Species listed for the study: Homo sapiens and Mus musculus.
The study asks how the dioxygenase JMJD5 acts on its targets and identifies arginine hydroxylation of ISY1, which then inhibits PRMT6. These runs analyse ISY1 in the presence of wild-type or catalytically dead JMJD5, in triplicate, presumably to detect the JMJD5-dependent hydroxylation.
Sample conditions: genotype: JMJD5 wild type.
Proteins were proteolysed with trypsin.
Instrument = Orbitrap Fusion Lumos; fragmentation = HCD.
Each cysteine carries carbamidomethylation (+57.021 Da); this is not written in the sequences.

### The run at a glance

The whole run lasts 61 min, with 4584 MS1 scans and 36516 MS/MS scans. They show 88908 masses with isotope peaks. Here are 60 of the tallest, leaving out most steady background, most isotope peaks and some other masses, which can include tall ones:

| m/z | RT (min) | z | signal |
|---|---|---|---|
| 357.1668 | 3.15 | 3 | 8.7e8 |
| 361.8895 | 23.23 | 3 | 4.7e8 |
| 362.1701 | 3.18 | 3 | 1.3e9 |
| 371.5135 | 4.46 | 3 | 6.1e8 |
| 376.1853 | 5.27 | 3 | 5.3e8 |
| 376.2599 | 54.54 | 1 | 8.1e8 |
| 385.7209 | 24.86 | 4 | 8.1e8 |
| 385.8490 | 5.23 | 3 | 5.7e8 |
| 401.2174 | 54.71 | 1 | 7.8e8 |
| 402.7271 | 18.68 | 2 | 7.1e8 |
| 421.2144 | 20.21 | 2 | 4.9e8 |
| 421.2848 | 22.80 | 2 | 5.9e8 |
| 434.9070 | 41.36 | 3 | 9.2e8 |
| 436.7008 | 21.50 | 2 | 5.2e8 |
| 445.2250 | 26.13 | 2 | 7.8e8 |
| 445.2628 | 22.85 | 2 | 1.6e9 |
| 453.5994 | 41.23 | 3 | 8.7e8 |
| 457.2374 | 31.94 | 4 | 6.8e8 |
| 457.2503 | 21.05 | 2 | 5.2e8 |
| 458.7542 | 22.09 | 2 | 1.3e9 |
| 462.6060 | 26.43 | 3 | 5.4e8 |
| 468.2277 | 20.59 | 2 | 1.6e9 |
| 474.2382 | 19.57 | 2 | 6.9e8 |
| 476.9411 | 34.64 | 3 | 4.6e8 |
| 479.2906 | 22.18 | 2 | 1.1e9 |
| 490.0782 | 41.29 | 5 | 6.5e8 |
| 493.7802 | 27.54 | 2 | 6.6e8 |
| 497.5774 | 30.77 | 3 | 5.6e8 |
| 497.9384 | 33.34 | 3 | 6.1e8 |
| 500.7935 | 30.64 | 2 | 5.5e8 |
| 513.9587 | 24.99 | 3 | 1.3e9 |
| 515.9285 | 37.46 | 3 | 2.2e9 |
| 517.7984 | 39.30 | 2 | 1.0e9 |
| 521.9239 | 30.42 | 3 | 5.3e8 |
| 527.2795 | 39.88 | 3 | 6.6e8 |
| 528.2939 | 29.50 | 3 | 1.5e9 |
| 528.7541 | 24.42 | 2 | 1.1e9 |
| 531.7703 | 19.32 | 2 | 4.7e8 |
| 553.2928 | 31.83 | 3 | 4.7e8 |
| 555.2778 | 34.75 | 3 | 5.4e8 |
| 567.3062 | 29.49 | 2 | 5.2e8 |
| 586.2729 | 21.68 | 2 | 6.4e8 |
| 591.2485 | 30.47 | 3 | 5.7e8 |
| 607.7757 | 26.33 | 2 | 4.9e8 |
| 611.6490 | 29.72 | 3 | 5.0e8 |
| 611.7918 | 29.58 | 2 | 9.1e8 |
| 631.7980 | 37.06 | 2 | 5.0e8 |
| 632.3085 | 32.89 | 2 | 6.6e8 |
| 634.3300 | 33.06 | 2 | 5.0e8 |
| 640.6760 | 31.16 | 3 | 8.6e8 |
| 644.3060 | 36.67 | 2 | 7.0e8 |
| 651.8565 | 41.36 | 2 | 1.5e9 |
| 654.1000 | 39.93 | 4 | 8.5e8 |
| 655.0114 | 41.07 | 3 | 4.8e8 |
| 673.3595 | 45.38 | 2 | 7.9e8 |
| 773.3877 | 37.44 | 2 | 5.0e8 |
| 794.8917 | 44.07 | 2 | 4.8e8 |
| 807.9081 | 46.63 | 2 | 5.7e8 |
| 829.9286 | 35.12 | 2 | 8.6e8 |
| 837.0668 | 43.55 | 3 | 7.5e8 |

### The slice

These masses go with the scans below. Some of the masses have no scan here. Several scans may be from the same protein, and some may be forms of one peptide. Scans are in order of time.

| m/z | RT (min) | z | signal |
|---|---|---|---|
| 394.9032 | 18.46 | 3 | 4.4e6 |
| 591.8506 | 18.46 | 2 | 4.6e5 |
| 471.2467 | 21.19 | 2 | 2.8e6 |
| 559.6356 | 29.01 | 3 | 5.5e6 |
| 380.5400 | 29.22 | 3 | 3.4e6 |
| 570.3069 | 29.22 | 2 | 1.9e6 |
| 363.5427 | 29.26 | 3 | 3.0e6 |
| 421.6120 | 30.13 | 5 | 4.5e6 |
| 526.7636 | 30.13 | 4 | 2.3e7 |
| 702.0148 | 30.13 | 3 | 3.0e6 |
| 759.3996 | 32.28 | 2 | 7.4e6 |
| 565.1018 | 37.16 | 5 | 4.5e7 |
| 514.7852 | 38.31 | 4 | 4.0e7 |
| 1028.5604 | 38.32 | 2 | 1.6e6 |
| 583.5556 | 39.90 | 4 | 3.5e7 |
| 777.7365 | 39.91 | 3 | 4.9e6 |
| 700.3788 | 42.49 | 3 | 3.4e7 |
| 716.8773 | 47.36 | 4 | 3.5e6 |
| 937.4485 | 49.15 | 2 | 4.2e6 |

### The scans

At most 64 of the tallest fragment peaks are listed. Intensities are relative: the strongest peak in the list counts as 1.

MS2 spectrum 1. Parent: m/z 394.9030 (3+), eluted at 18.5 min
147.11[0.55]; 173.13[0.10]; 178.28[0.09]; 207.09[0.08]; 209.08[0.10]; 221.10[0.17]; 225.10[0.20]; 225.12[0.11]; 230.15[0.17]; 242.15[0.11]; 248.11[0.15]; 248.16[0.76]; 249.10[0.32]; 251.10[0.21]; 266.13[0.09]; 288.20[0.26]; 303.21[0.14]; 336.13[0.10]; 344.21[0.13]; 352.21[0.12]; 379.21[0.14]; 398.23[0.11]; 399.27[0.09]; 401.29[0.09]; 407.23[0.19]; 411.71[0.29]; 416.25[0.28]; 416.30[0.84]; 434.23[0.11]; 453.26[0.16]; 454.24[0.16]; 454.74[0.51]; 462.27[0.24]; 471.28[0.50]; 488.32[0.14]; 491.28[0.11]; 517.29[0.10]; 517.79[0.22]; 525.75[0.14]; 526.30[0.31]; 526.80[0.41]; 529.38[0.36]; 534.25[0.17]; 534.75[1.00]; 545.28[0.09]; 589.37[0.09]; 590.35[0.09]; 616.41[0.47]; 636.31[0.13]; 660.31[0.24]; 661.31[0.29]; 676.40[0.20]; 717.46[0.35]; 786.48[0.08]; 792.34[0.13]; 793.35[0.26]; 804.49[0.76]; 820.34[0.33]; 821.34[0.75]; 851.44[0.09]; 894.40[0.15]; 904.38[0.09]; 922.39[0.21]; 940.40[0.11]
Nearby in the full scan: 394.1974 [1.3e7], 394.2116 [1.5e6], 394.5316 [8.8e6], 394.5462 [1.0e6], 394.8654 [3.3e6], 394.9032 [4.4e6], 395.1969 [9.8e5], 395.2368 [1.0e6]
Peak identities: y1 147.11; b2-NH3 225.12; b2 242.15; y2 303.21; b3 379.21; y3-NH3 399.27; y3 416.30; y8-H2O²⁺ 462.27; y8²⁺ 471.28; y9-H2O²⁺ 526.30; y9-NH3²⁺ 526.80; y4 529.38; y5 616.41; b6-H2O 636.31; y6 717.46; y7-H2O 786.48; y7 804.49
Top candidate: LQHSTSILRK - very strong

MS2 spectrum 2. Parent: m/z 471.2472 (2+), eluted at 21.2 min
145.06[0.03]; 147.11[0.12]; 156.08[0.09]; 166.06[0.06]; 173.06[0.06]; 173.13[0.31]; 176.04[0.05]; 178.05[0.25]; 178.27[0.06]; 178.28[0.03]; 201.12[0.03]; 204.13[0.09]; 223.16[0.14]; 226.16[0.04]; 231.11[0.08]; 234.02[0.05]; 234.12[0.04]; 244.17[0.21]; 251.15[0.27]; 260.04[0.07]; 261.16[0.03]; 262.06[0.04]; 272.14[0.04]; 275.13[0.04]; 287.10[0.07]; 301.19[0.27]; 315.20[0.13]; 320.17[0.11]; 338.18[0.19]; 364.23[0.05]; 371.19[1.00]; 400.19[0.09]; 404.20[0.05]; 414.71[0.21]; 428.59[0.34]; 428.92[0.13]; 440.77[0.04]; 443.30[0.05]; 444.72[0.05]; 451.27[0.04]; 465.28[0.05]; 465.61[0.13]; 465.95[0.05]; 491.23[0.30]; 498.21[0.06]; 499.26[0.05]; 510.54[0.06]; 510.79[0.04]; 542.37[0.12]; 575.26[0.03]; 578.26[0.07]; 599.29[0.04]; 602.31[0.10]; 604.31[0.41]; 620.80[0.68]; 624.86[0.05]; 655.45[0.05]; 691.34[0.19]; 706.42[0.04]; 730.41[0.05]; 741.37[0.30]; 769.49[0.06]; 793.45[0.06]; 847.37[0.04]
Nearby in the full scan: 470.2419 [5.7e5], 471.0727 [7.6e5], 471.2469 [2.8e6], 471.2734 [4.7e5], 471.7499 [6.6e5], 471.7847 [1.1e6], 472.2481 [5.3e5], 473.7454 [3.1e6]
Peak identities: y1 147.11; a2 173.13; b2 201.12; y2-H2O 226.16; y2 244.17; b3-H2O 320.17; b3 338.18; int IHI 364.23; y6²⁺ 371.19; y3 404.20; b4 451.27; y4 491.23; int HISC 498.21; y5 604.31; y6 741.37
Top candidate: SIHISCPK - very strong

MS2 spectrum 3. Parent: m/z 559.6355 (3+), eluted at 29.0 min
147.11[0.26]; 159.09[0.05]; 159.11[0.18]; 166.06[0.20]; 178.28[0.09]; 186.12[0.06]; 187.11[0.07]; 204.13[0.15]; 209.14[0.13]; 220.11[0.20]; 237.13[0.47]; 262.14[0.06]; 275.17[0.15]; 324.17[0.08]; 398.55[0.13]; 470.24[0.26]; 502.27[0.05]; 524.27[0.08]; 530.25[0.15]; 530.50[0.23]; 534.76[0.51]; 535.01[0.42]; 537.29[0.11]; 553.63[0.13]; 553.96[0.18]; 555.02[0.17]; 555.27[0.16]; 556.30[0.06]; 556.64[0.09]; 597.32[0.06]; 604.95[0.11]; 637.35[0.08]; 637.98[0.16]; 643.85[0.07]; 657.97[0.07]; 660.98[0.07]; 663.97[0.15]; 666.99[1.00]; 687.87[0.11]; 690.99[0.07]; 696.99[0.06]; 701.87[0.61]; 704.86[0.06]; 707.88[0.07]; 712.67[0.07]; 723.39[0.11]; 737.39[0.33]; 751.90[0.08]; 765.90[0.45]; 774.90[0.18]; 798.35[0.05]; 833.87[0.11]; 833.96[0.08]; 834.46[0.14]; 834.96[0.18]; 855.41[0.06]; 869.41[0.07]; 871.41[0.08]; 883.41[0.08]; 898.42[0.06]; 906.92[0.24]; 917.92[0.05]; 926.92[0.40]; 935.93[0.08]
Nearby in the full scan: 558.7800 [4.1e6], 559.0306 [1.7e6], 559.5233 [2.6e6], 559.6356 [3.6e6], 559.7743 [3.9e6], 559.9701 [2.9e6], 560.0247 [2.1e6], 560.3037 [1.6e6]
Peak identities: y1 147.11; y2-H2O 186.12; y2-NH3 187.11; y2 204.13; y3 275.17; b10²⁺ 537.29; precursor-H2O³⁺ 553.63; precursor-NH3³⁺ 553.96; b12²⁺ 637.35; b13²⁺ 701.87; b14²⁺ 737.39; y15-H2O²⁺ 751.90; b15²⁺ 765.90
Top candidate: RSALSSSLRDLSEAGK - strong

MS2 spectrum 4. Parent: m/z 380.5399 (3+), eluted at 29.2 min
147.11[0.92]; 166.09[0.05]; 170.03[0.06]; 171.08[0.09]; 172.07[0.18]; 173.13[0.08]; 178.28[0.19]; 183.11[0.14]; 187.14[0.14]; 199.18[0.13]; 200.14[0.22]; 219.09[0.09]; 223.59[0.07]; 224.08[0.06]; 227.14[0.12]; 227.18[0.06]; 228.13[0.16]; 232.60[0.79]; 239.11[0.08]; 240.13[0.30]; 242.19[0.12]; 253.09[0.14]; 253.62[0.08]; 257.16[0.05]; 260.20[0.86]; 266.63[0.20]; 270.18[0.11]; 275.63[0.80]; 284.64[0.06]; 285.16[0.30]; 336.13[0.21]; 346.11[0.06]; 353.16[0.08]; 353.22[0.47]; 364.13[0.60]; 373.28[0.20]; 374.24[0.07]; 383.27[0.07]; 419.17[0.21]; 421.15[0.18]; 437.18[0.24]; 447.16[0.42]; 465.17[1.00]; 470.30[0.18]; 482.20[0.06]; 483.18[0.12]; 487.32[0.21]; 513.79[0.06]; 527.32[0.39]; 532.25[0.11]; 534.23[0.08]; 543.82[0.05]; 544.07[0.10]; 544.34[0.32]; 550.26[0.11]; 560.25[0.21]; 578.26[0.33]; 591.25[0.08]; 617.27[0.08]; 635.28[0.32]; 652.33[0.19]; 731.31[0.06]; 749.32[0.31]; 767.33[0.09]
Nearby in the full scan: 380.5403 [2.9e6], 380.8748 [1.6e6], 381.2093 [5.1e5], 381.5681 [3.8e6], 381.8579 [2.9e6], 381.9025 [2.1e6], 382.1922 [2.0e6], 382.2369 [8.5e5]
Peak identities: y1 147.11; int GN 172.07; y3²⁺ 187.14; int II-CO 199.18; int NI-CO 200.14; int II 227.18; int NI 228.13; int HT 239.11; y2-H2O 242.19; int DH 253.09; y2 260.20; int LGN 285.16; b3-H2O 364.13; y3 373.28; b4-H2O 465.17; y4-NH3 470.30; b4 483.18; y4 487.32; y5-NH3 527.32; y5 544.34; b5-H2O 578.26; b6-H2O 635.28; b7-H2O 749.32; b7 767.33
Top candidate: EDHTLGNIIK - very strong

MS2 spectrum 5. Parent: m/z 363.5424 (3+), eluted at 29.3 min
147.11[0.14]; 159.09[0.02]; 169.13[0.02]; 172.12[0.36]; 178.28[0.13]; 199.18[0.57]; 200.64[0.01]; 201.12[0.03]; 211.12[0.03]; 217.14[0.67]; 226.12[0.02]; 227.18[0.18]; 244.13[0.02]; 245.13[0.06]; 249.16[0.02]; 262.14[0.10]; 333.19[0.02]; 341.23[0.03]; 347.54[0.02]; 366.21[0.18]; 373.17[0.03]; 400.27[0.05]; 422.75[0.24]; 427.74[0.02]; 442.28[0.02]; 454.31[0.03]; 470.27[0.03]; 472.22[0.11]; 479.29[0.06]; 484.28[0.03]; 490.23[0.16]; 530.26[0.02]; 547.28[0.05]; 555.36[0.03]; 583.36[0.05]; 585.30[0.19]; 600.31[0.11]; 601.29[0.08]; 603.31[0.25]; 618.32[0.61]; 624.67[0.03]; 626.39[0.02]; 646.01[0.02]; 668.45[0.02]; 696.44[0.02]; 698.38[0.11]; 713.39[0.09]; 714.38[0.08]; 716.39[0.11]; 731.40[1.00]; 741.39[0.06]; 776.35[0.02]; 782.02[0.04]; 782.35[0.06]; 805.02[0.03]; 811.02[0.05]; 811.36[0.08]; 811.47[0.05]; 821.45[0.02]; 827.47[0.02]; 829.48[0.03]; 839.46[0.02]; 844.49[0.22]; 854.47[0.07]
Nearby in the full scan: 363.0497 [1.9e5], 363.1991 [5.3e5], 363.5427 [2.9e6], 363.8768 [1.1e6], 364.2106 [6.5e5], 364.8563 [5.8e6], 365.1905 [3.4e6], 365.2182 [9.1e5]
Peak identities: y1 147.11; int LL-CO 199.18; a2 217.14; int LL 227.18; y2-H2O 244.13; b2 245.13; y2 262.14; int LAR 341.23; y6²⁺ 366.21; y3-H2O 373.17; y7²⁺ 422.75; int LLAR 454.31; int LARE 470.27; int ARED 472.22; y8²⁺ 479.29; y4-NH3 530.26; y4 547.28; y5-H2O 600.31; y5-NH3 601.29; y5 618.32; y6-H2O 713.39; y6-NH3 714.38; y6 731.40; y7 844.49
Top candidate: MLLLAREDK - very strong

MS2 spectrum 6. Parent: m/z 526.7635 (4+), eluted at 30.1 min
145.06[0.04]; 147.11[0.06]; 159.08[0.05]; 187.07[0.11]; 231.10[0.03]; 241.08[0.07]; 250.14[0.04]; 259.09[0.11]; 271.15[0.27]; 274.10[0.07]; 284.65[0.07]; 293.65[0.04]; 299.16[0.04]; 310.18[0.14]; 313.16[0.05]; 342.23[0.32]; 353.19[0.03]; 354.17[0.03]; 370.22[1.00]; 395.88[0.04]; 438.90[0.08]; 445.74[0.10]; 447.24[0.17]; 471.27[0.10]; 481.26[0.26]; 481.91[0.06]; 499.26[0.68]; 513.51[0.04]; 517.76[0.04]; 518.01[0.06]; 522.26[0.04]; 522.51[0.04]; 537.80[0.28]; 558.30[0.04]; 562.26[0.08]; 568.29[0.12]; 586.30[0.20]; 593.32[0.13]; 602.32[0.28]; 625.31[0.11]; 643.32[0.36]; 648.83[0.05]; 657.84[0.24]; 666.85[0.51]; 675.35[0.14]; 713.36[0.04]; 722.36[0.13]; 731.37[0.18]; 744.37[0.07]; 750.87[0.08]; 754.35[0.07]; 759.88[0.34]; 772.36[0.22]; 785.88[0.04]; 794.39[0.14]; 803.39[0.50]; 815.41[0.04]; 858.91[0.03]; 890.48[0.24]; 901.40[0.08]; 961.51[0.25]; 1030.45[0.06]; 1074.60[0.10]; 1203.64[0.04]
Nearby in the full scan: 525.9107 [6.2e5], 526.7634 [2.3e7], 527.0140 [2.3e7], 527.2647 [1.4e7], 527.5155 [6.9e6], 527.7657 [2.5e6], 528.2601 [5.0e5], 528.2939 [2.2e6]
Peak identities: int SG 145.06; y1 147.11; int AS 159.08; int GE 187.07; int EE-CO 231.10; int EE-H2O 241.08; b4²⁺ 250.14; int EE 259.09; b2 271.15; int ESG 274.10; b5-H2O²⁺ 284.65; b5²⁺ 293.65; y2 310.18; b6-H2O²⁺ 313.16; a3 342.23; b3-NH3 353.19; b3 370.22; y7²⁺ 445.74; y3 447.24; a4 471.27; y8²⁺ 481.26; b4 499.26; precursor-H2O⁴⁺ 522.26; precursor-NH3⁴⁺ 522.51; y9²⁺ 537.80; a5 558.30; y4 562.26; b5-H2O 568.29; b5 586.30; y10-H2O²⁺ 593.32; y10²⁺ 602.32; b6-H2O 625.31; b6 643.32; y11-H2O²⁺ 657.84; y11²⁺ 666.85; y5 675.35; y12-H2O²⁺ 722.36; y12²⁺ 731.37; a7 744.37; y13-H2O²⁺ 750.87; b7-H2O 754.35; y13²⁺ 759.88; b7 772.36; y14-H2O²⁺ 794.39; y14²⁺ 803.39; y15-H2O²⁺ 858.91; y7 890.48; b8 901.40; y8 961.51; b9 1030.45; y9 1074.60; y10 1203.64
Top candidate: RNVESGEEELASKLDHYK - very strong

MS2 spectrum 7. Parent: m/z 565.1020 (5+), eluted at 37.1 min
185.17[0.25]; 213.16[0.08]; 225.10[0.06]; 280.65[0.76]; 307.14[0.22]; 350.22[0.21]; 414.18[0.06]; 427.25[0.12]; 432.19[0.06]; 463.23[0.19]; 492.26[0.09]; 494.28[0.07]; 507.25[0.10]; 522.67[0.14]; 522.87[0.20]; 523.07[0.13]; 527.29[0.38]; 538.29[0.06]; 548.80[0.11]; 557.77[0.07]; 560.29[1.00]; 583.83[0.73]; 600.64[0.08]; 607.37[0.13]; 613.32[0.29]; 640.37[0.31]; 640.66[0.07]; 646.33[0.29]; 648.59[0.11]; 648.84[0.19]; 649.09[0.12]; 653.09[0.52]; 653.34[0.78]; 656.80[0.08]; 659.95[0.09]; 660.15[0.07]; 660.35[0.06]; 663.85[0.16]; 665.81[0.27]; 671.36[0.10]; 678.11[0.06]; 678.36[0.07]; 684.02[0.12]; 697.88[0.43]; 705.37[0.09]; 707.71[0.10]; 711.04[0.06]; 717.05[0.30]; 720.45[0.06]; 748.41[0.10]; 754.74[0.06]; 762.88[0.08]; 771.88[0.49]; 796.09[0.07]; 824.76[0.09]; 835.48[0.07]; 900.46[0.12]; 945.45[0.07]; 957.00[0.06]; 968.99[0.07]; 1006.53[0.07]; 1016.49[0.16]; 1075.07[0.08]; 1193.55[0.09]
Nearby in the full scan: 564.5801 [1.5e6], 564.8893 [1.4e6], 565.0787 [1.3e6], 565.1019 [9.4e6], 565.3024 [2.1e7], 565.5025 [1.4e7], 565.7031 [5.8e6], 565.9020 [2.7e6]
Peak identities: a2 185.17; b2 213.16; int HS 225.10; y5²⁺ 280.65; y2 307.14; b3 350.22; int PGVC 414.18; y11³⁺ 427.25; y4 463.23; b9²⁺ 492.26; int ISRH 494.28; y23⁵⁺ 522.67; y23⁵⁺ iso1 522.87; y23⁵⁺ iso2 523.07; y9²⁺ 527.29; b10²⁺ 548.80; y5 560.29; y10²⁺ 583.83; b11²⁺ 613.32; y11²⁺ 640.37; b12²⁺ 663.85; b18³⁺ 671.36; y12²⁺ 697.88; b13-H2O²⁺ 705.37; b19³⁺ 717.05; y13²⁺ 748.41; b20³⁺ 754.74; b14-H2O²⁺ 762.88; b14²⁺ 771.88; y22³⁺ 824.76; b18²⁺ 1006.53; b19²⁺ 1075.07
Top candidate: IVHSSMTRAIETTDIISRHLPGVCK - very strong

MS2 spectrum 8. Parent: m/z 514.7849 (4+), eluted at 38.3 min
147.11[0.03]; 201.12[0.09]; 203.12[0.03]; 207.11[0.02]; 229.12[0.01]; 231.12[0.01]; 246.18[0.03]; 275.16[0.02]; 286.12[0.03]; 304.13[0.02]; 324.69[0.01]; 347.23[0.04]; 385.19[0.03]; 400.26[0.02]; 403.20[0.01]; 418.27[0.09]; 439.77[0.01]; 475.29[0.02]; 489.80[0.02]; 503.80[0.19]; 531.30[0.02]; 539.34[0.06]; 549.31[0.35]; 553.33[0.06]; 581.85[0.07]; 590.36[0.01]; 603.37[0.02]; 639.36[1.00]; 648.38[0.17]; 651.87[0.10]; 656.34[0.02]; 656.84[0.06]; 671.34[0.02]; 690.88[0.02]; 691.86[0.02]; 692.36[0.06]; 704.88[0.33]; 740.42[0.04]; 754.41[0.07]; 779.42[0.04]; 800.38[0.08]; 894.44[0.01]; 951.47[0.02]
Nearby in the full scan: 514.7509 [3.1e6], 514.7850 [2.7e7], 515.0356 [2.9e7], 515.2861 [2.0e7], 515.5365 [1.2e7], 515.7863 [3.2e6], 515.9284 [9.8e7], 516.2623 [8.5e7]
Peak identities: y1 147.11; y4-NH3²⁺ 201.12; int MV-CO 203.12; int MV 231.12; y2 246.18; y5²⁺ 275.16; int MAT-H2O 286.12; int MAT 304.13; y6²⁺ 324.69; y3 347.23; y4-H2O 400.26; int VMAT 403.20; y4 418.27; b8²⁺ 439.77; b9²⁺ 475.29; b10²⁺ 503.80; y5-H2O 531.30; y5 549.31; b11²⁺ 553.33; b12²⁺ 581.85; b13²⁺ 639.36; y6 648.38; b14²⁺ 704.88; b15²⁺ 754.41; y7 779.42; y8 894.44; y9 951.47
Top candidate: GRLNRLPAAGVGDMVMATVK - very strong

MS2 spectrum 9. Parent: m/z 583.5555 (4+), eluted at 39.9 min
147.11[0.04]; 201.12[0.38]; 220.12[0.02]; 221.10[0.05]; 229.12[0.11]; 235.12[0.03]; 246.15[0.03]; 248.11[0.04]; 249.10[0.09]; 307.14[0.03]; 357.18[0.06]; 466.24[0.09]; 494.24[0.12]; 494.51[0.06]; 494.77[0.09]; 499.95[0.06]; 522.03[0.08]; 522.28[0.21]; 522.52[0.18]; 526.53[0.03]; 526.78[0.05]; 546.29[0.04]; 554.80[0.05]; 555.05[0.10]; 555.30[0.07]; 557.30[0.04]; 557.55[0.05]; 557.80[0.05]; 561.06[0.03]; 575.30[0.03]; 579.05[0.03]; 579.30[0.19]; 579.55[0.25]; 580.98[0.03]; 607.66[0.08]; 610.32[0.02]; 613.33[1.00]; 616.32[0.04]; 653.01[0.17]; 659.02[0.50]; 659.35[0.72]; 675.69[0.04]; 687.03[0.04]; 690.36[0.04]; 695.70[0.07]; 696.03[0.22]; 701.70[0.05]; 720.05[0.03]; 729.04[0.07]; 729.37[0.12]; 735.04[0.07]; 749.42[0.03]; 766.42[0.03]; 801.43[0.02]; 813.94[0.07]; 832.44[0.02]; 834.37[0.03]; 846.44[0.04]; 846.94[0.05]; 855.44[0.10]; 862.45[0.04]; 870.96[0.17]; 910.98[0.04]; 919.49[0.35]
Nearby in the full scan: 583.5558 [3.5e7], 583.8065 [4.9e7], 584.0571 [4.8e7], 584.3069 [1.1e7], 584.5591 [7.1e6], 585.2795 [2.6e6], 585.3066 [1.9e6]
Peak identities: y1 147.11; a2 201.12; b2 229.12; int HP 235.12; y2 307.14; b3 357.18; a4 466.24; b4 494.24; y16⁴⁺ 494.51; y16⁴⁺ iso1 494.77; y12³⁺ 499.95; y17⁴⁺ 526.53; y17⁴⁺ iso1 526.78; y18⁴⁺ 554.80; y18⁴⁺ iso1 555.05; y18⁴⁺ iso2 555.30; precursor-H2O⁴⁺ 579.05; precursor-NH3⁴⁺ 579.30; precursor-NH3⁴⁺ iso1 579.55; y14³⁺ 580.98; y15³⁺ 613.33; y16³⁺ 659.02; y16³⁺ iso1 659.35; b17³⁺ 675.69; y17³⁺ 701.70; b18³⁺ 729.04; b18³⁺ iso1 729.37; y12²⁺ 749.42; y13²⁺ 813.94; b7 834.37; y14-NH3²⁺ 862.45; y14²⁺ 870.96; y15-NH3²⁺ 910.98; y15²⁺ 919.49
Top candidate: DLQHPNEFIRGSTLRFLCK - strong

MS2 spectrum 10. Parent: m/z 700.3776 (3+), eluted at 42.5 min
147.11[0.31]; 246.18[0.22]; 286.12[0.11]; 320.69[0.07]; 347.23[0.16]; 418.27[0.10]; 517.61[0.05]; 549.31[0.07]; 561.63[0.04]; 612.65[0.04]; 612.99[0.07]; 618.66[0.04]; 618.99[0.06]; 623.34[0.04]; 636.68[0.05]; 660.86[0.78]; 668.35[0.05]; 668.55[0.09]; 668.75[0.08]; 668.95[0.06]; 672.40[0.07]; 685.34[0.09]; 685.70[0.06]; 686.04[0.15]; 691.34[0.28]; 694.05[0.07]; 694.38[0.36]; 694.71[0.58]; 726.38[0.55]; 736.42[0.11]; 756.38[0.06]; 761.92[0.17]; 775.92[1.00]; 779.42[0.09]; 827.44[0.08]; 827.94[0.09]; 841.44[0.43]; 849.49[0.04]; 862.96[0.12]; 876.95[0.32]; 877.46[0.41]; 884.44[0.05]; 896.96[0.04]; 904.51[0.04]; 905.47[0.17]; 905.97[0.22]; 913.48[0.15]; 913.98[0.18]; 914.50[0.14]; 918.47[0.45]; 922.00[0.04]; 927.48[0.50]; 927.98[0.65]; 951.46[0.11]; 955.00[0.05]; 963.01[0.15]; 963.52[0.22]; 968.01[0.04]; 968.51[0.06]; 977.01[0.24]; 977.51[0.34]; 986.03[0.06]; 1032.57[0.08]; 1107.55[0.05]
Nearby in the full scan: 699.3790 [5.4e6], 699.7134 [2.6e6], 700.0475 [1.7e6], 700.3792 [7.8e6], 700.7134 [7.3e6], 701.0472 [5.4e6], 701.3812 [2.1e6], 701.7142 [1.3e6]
Peak identities: y1 147.11; y2 246.18; b5²⁺ 320.69; y3 347.23; y4 418.27; y5 549.31; b5-NH3 623.34; b13²⁺ 660.86; precursor-H2O³⁺ 694.38; precursor-NH3³⁺ 694.71; b14²⁺ 726.38; b6-NH3 736.42; b15²⁺ 775.92; y7 779.42; b16²⁺ 841.44; b17²⁺ 876.95; b17²⁺ iso1 877.46; b8-NH3 904.51; y18-NH3²⁺ 913.48; y18-NH3²⁺ iso1 913.98; b18-H2O²⁺ 918.47; y18²⁺ 922.00; b18²⁺ 927.48; b18²⁺ iso1 927.98; y9 951.46; b19-H2O²⁺ 968.01; b19-NH3²⁺ 968.51; b19²⁺ 977.01; b19²⁺ iso1 977.51; b10-NH3 1032.57; y11 1107.55
Top candidate: (+43.01)-GRLNRLPAAGVGDMVMATVK - very weak

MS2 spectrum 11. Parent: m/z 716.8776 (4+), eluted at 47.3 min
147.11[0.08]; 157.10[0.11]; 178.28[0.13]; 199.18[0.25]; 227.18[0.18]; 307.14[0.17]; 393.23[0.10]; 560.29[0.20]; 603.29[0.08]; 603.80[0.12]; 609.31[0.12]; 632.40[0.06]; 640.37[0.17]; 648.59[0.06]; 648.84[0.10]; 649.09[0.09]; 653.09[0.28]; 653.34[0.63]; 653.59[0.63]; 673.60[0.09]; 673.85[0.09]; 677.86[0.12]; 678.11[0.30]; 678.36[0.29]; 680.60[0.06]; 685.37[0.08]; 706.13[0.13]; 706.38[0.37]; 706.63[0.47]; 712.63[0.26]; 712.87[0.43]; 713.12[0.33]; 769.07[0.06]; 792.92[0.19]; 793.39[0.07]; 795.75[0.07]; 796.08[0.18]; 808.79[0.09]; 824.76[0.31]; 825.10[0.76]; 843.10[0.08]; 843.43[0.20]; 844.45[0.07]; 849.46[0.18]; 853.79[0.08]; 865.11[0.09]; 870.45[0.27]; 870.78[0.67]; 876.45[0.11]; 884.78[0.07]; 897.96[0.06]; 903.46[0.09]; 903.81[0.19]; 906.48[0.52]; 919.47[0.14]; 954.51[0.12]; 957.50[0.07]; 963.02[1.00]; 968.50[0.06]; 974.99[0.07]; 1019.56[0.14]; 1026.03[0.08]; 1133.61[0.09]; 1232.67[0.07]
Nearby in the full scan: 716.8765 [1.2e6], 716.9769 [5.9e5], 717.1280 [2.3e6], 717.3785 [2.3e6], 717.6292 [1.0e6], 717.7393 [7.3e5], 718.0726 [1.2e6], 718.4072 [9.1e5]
Peak identities: y1 147.11; b1 157.10; y2 307.14; b3 393.23; y5 560.29; y11²⁺ 640.37; y23⁴⁺ 653.09; y23⁴⁺ iso1 653.34; y23⁴⁺ iso2 653.59; y24⁴⁺ 677.86; y24⁴⁺ iso1 678.11; y24⁴⁺ iso2 678.36; precursor-NH3⁴⁺ 712.63; precursor-NH3⁴⁺ iso1 712.87; precursor-NH3⁴⁺ iso2 713.12; b20³⁺ 769.07; b14²⁺ 793.39; y21³⁺ 795.75; y21³⁺ iso1 796.08; y22³⁺ 824.76; y22³⁺ iso1 825.10; y23³⁺ 870.45; y23³⁺ iso1 870.78; b16-NH3²⁺ 897.96; y24³⁺ 903.46; y24³⁺ iso1 903.81; b16²⁺ 906.48
Top candidate: (+43.01)-IVHSSMTRAIETTDIISRHLPGVCK - very weak

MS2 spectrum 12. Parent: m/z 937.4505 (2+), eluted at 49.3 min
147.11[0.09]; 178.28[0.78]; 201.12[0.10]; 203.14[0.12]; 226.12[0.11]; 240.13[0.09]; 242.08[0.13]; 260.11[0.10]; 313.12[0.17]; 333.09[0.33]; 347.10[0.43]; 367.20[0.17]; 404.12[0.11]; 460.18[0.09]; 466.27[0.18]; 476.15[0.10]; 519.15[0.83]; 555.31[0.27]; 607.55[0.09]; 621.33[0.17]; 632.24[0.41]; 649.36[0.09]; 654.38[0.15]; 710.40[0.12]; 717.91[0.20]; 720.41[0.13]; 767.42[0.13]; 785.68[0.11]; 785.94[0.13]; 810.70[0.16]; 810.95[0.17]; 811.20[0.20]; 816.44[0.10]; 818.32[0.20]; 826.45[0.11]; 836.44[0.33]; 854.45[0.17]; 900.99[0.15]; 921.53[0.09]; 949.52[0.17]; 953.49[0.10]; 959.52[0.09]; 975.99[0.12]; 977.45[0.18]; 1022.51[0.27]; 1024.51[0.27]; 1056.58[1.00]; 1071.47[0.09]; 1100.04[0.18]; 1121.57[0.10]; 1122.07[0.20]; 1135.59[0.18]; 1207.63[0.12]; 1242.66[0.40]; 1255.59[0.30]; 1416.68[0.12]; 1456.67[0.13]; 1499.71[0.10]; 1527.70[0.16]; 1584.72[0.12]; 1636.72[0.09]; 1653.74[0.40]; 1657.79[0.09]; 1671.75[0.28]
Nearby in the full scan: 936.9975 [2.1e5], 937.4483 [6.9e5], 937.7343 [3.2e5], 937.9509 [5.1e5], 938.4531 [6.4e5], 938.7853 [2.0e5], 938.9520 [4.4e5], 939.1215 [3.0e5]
Peak identities: y2 203.14; b2 333.09; int CAD 347.10; b3 404.12; int CADL 460.18; b4 519.15; b5 632.24; b6 818.32; y10 959.52; y11 1056.58; b8 1071.47; y12 1242.66; b10 1255.59; b12 1456.67; a13 1499.71; b13 1527.70; b14 1584.72; b15-H2O 1653.74; b15 1671.75
Top candidate: (+43.01)-ECADLWPRIASNAGSIA - strong

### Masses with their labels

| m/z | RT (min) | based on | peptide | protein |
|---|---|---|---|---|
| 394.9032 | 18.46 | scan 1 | LQHSTSILRK | IQSEC1 |
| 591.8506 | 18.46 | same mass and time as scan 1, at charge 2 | LQHSTSILRK | IQSEC1 |
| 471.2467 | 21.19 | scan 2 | SIHISCPK | PAAF1 |
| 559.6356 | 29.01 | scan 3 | RSALSSSLRDLSEAGK | IQSEC1 |
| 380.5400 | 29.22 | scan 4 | EDHTLGNIIK | POLR2J3 (or a close relative) |
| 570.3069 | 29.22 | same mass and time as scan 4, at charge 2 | EDHTLGNIIK | POLR2J3 (or a close relative) |
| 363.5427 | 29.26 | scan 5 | MLLLAREDK | PAAF1 |
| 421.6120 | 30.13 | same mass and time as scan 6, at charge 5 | RNVESGEEELASKLDHYK | PGAM5 |
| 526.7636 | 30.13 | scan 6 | RNVESGEEELASKLDHYK | PGAM5 |
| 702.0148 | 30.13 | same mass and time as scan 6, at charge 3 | RNVESGEEELASKLDHYK | PGAM5 |
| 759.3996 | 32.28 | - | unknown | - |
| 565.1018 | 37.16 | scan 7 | IVHSSMTRAIETTDIISRHLPGVCK | PGAM5 |
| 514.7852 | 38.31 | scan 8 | GRLNRLPAAGVGDMVMATVK | RPL23 |
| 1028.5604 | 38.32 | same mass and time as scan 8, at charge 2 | GRLNRLPAAGVGDMVMATVK | RPL23 |
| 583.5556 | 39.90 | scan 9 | DLQHPNEFIRGSTLRFLCK | COPB1 |
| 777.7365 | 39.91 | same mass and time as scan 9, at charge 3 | DLQHPNEFIRGSTLRFLCK | COPB1 |
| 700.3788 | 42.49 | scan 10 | (+43.01)-GRLNRLPAAGVGDMVMATVK (only a guess) | RPL23, if the peptide is right |
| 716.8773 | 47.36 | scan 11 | (+43.01)-IVHSSMTRAIETTDIISRHLPGVCK (only a guess) | PGAM5, if the peptide is right |
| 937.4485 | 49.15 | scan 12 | (+43.01)-ECADLWPRIASNAGSIA | RPL23 |

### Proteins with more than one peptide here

- Scans 1 and 3: 2 peptides of IQ motif and SEC7 domain-containing protein 1 (IQSEC1, Q6DN90). These scans cover residues 84-93 and 919-934 of its 963 residues.
- Scans 2 and 5: 2 peptides of Proteasomal ATPase-associated factor 1 (PAAF1, Q9BRP4). These scans cover residues 66-73 and 253-261 of its 392 residues.
- Scans 6 and 7: 2 peptides of Serine/threonine-protein phosphatase PGAM5, mitochondrial (PGAM5, Q96HS1). These scans cover residues 76-93 and 145-169 of its 289 residues. Scan 11 may belong here too.
- Scans 8 and 12: 2 peptides of Large ribosomal subunit protein uL14 (RPL23, P62829). These scans cover residues 47-66 and 124-140 of its 140 residues. Scan 10 may belong here too.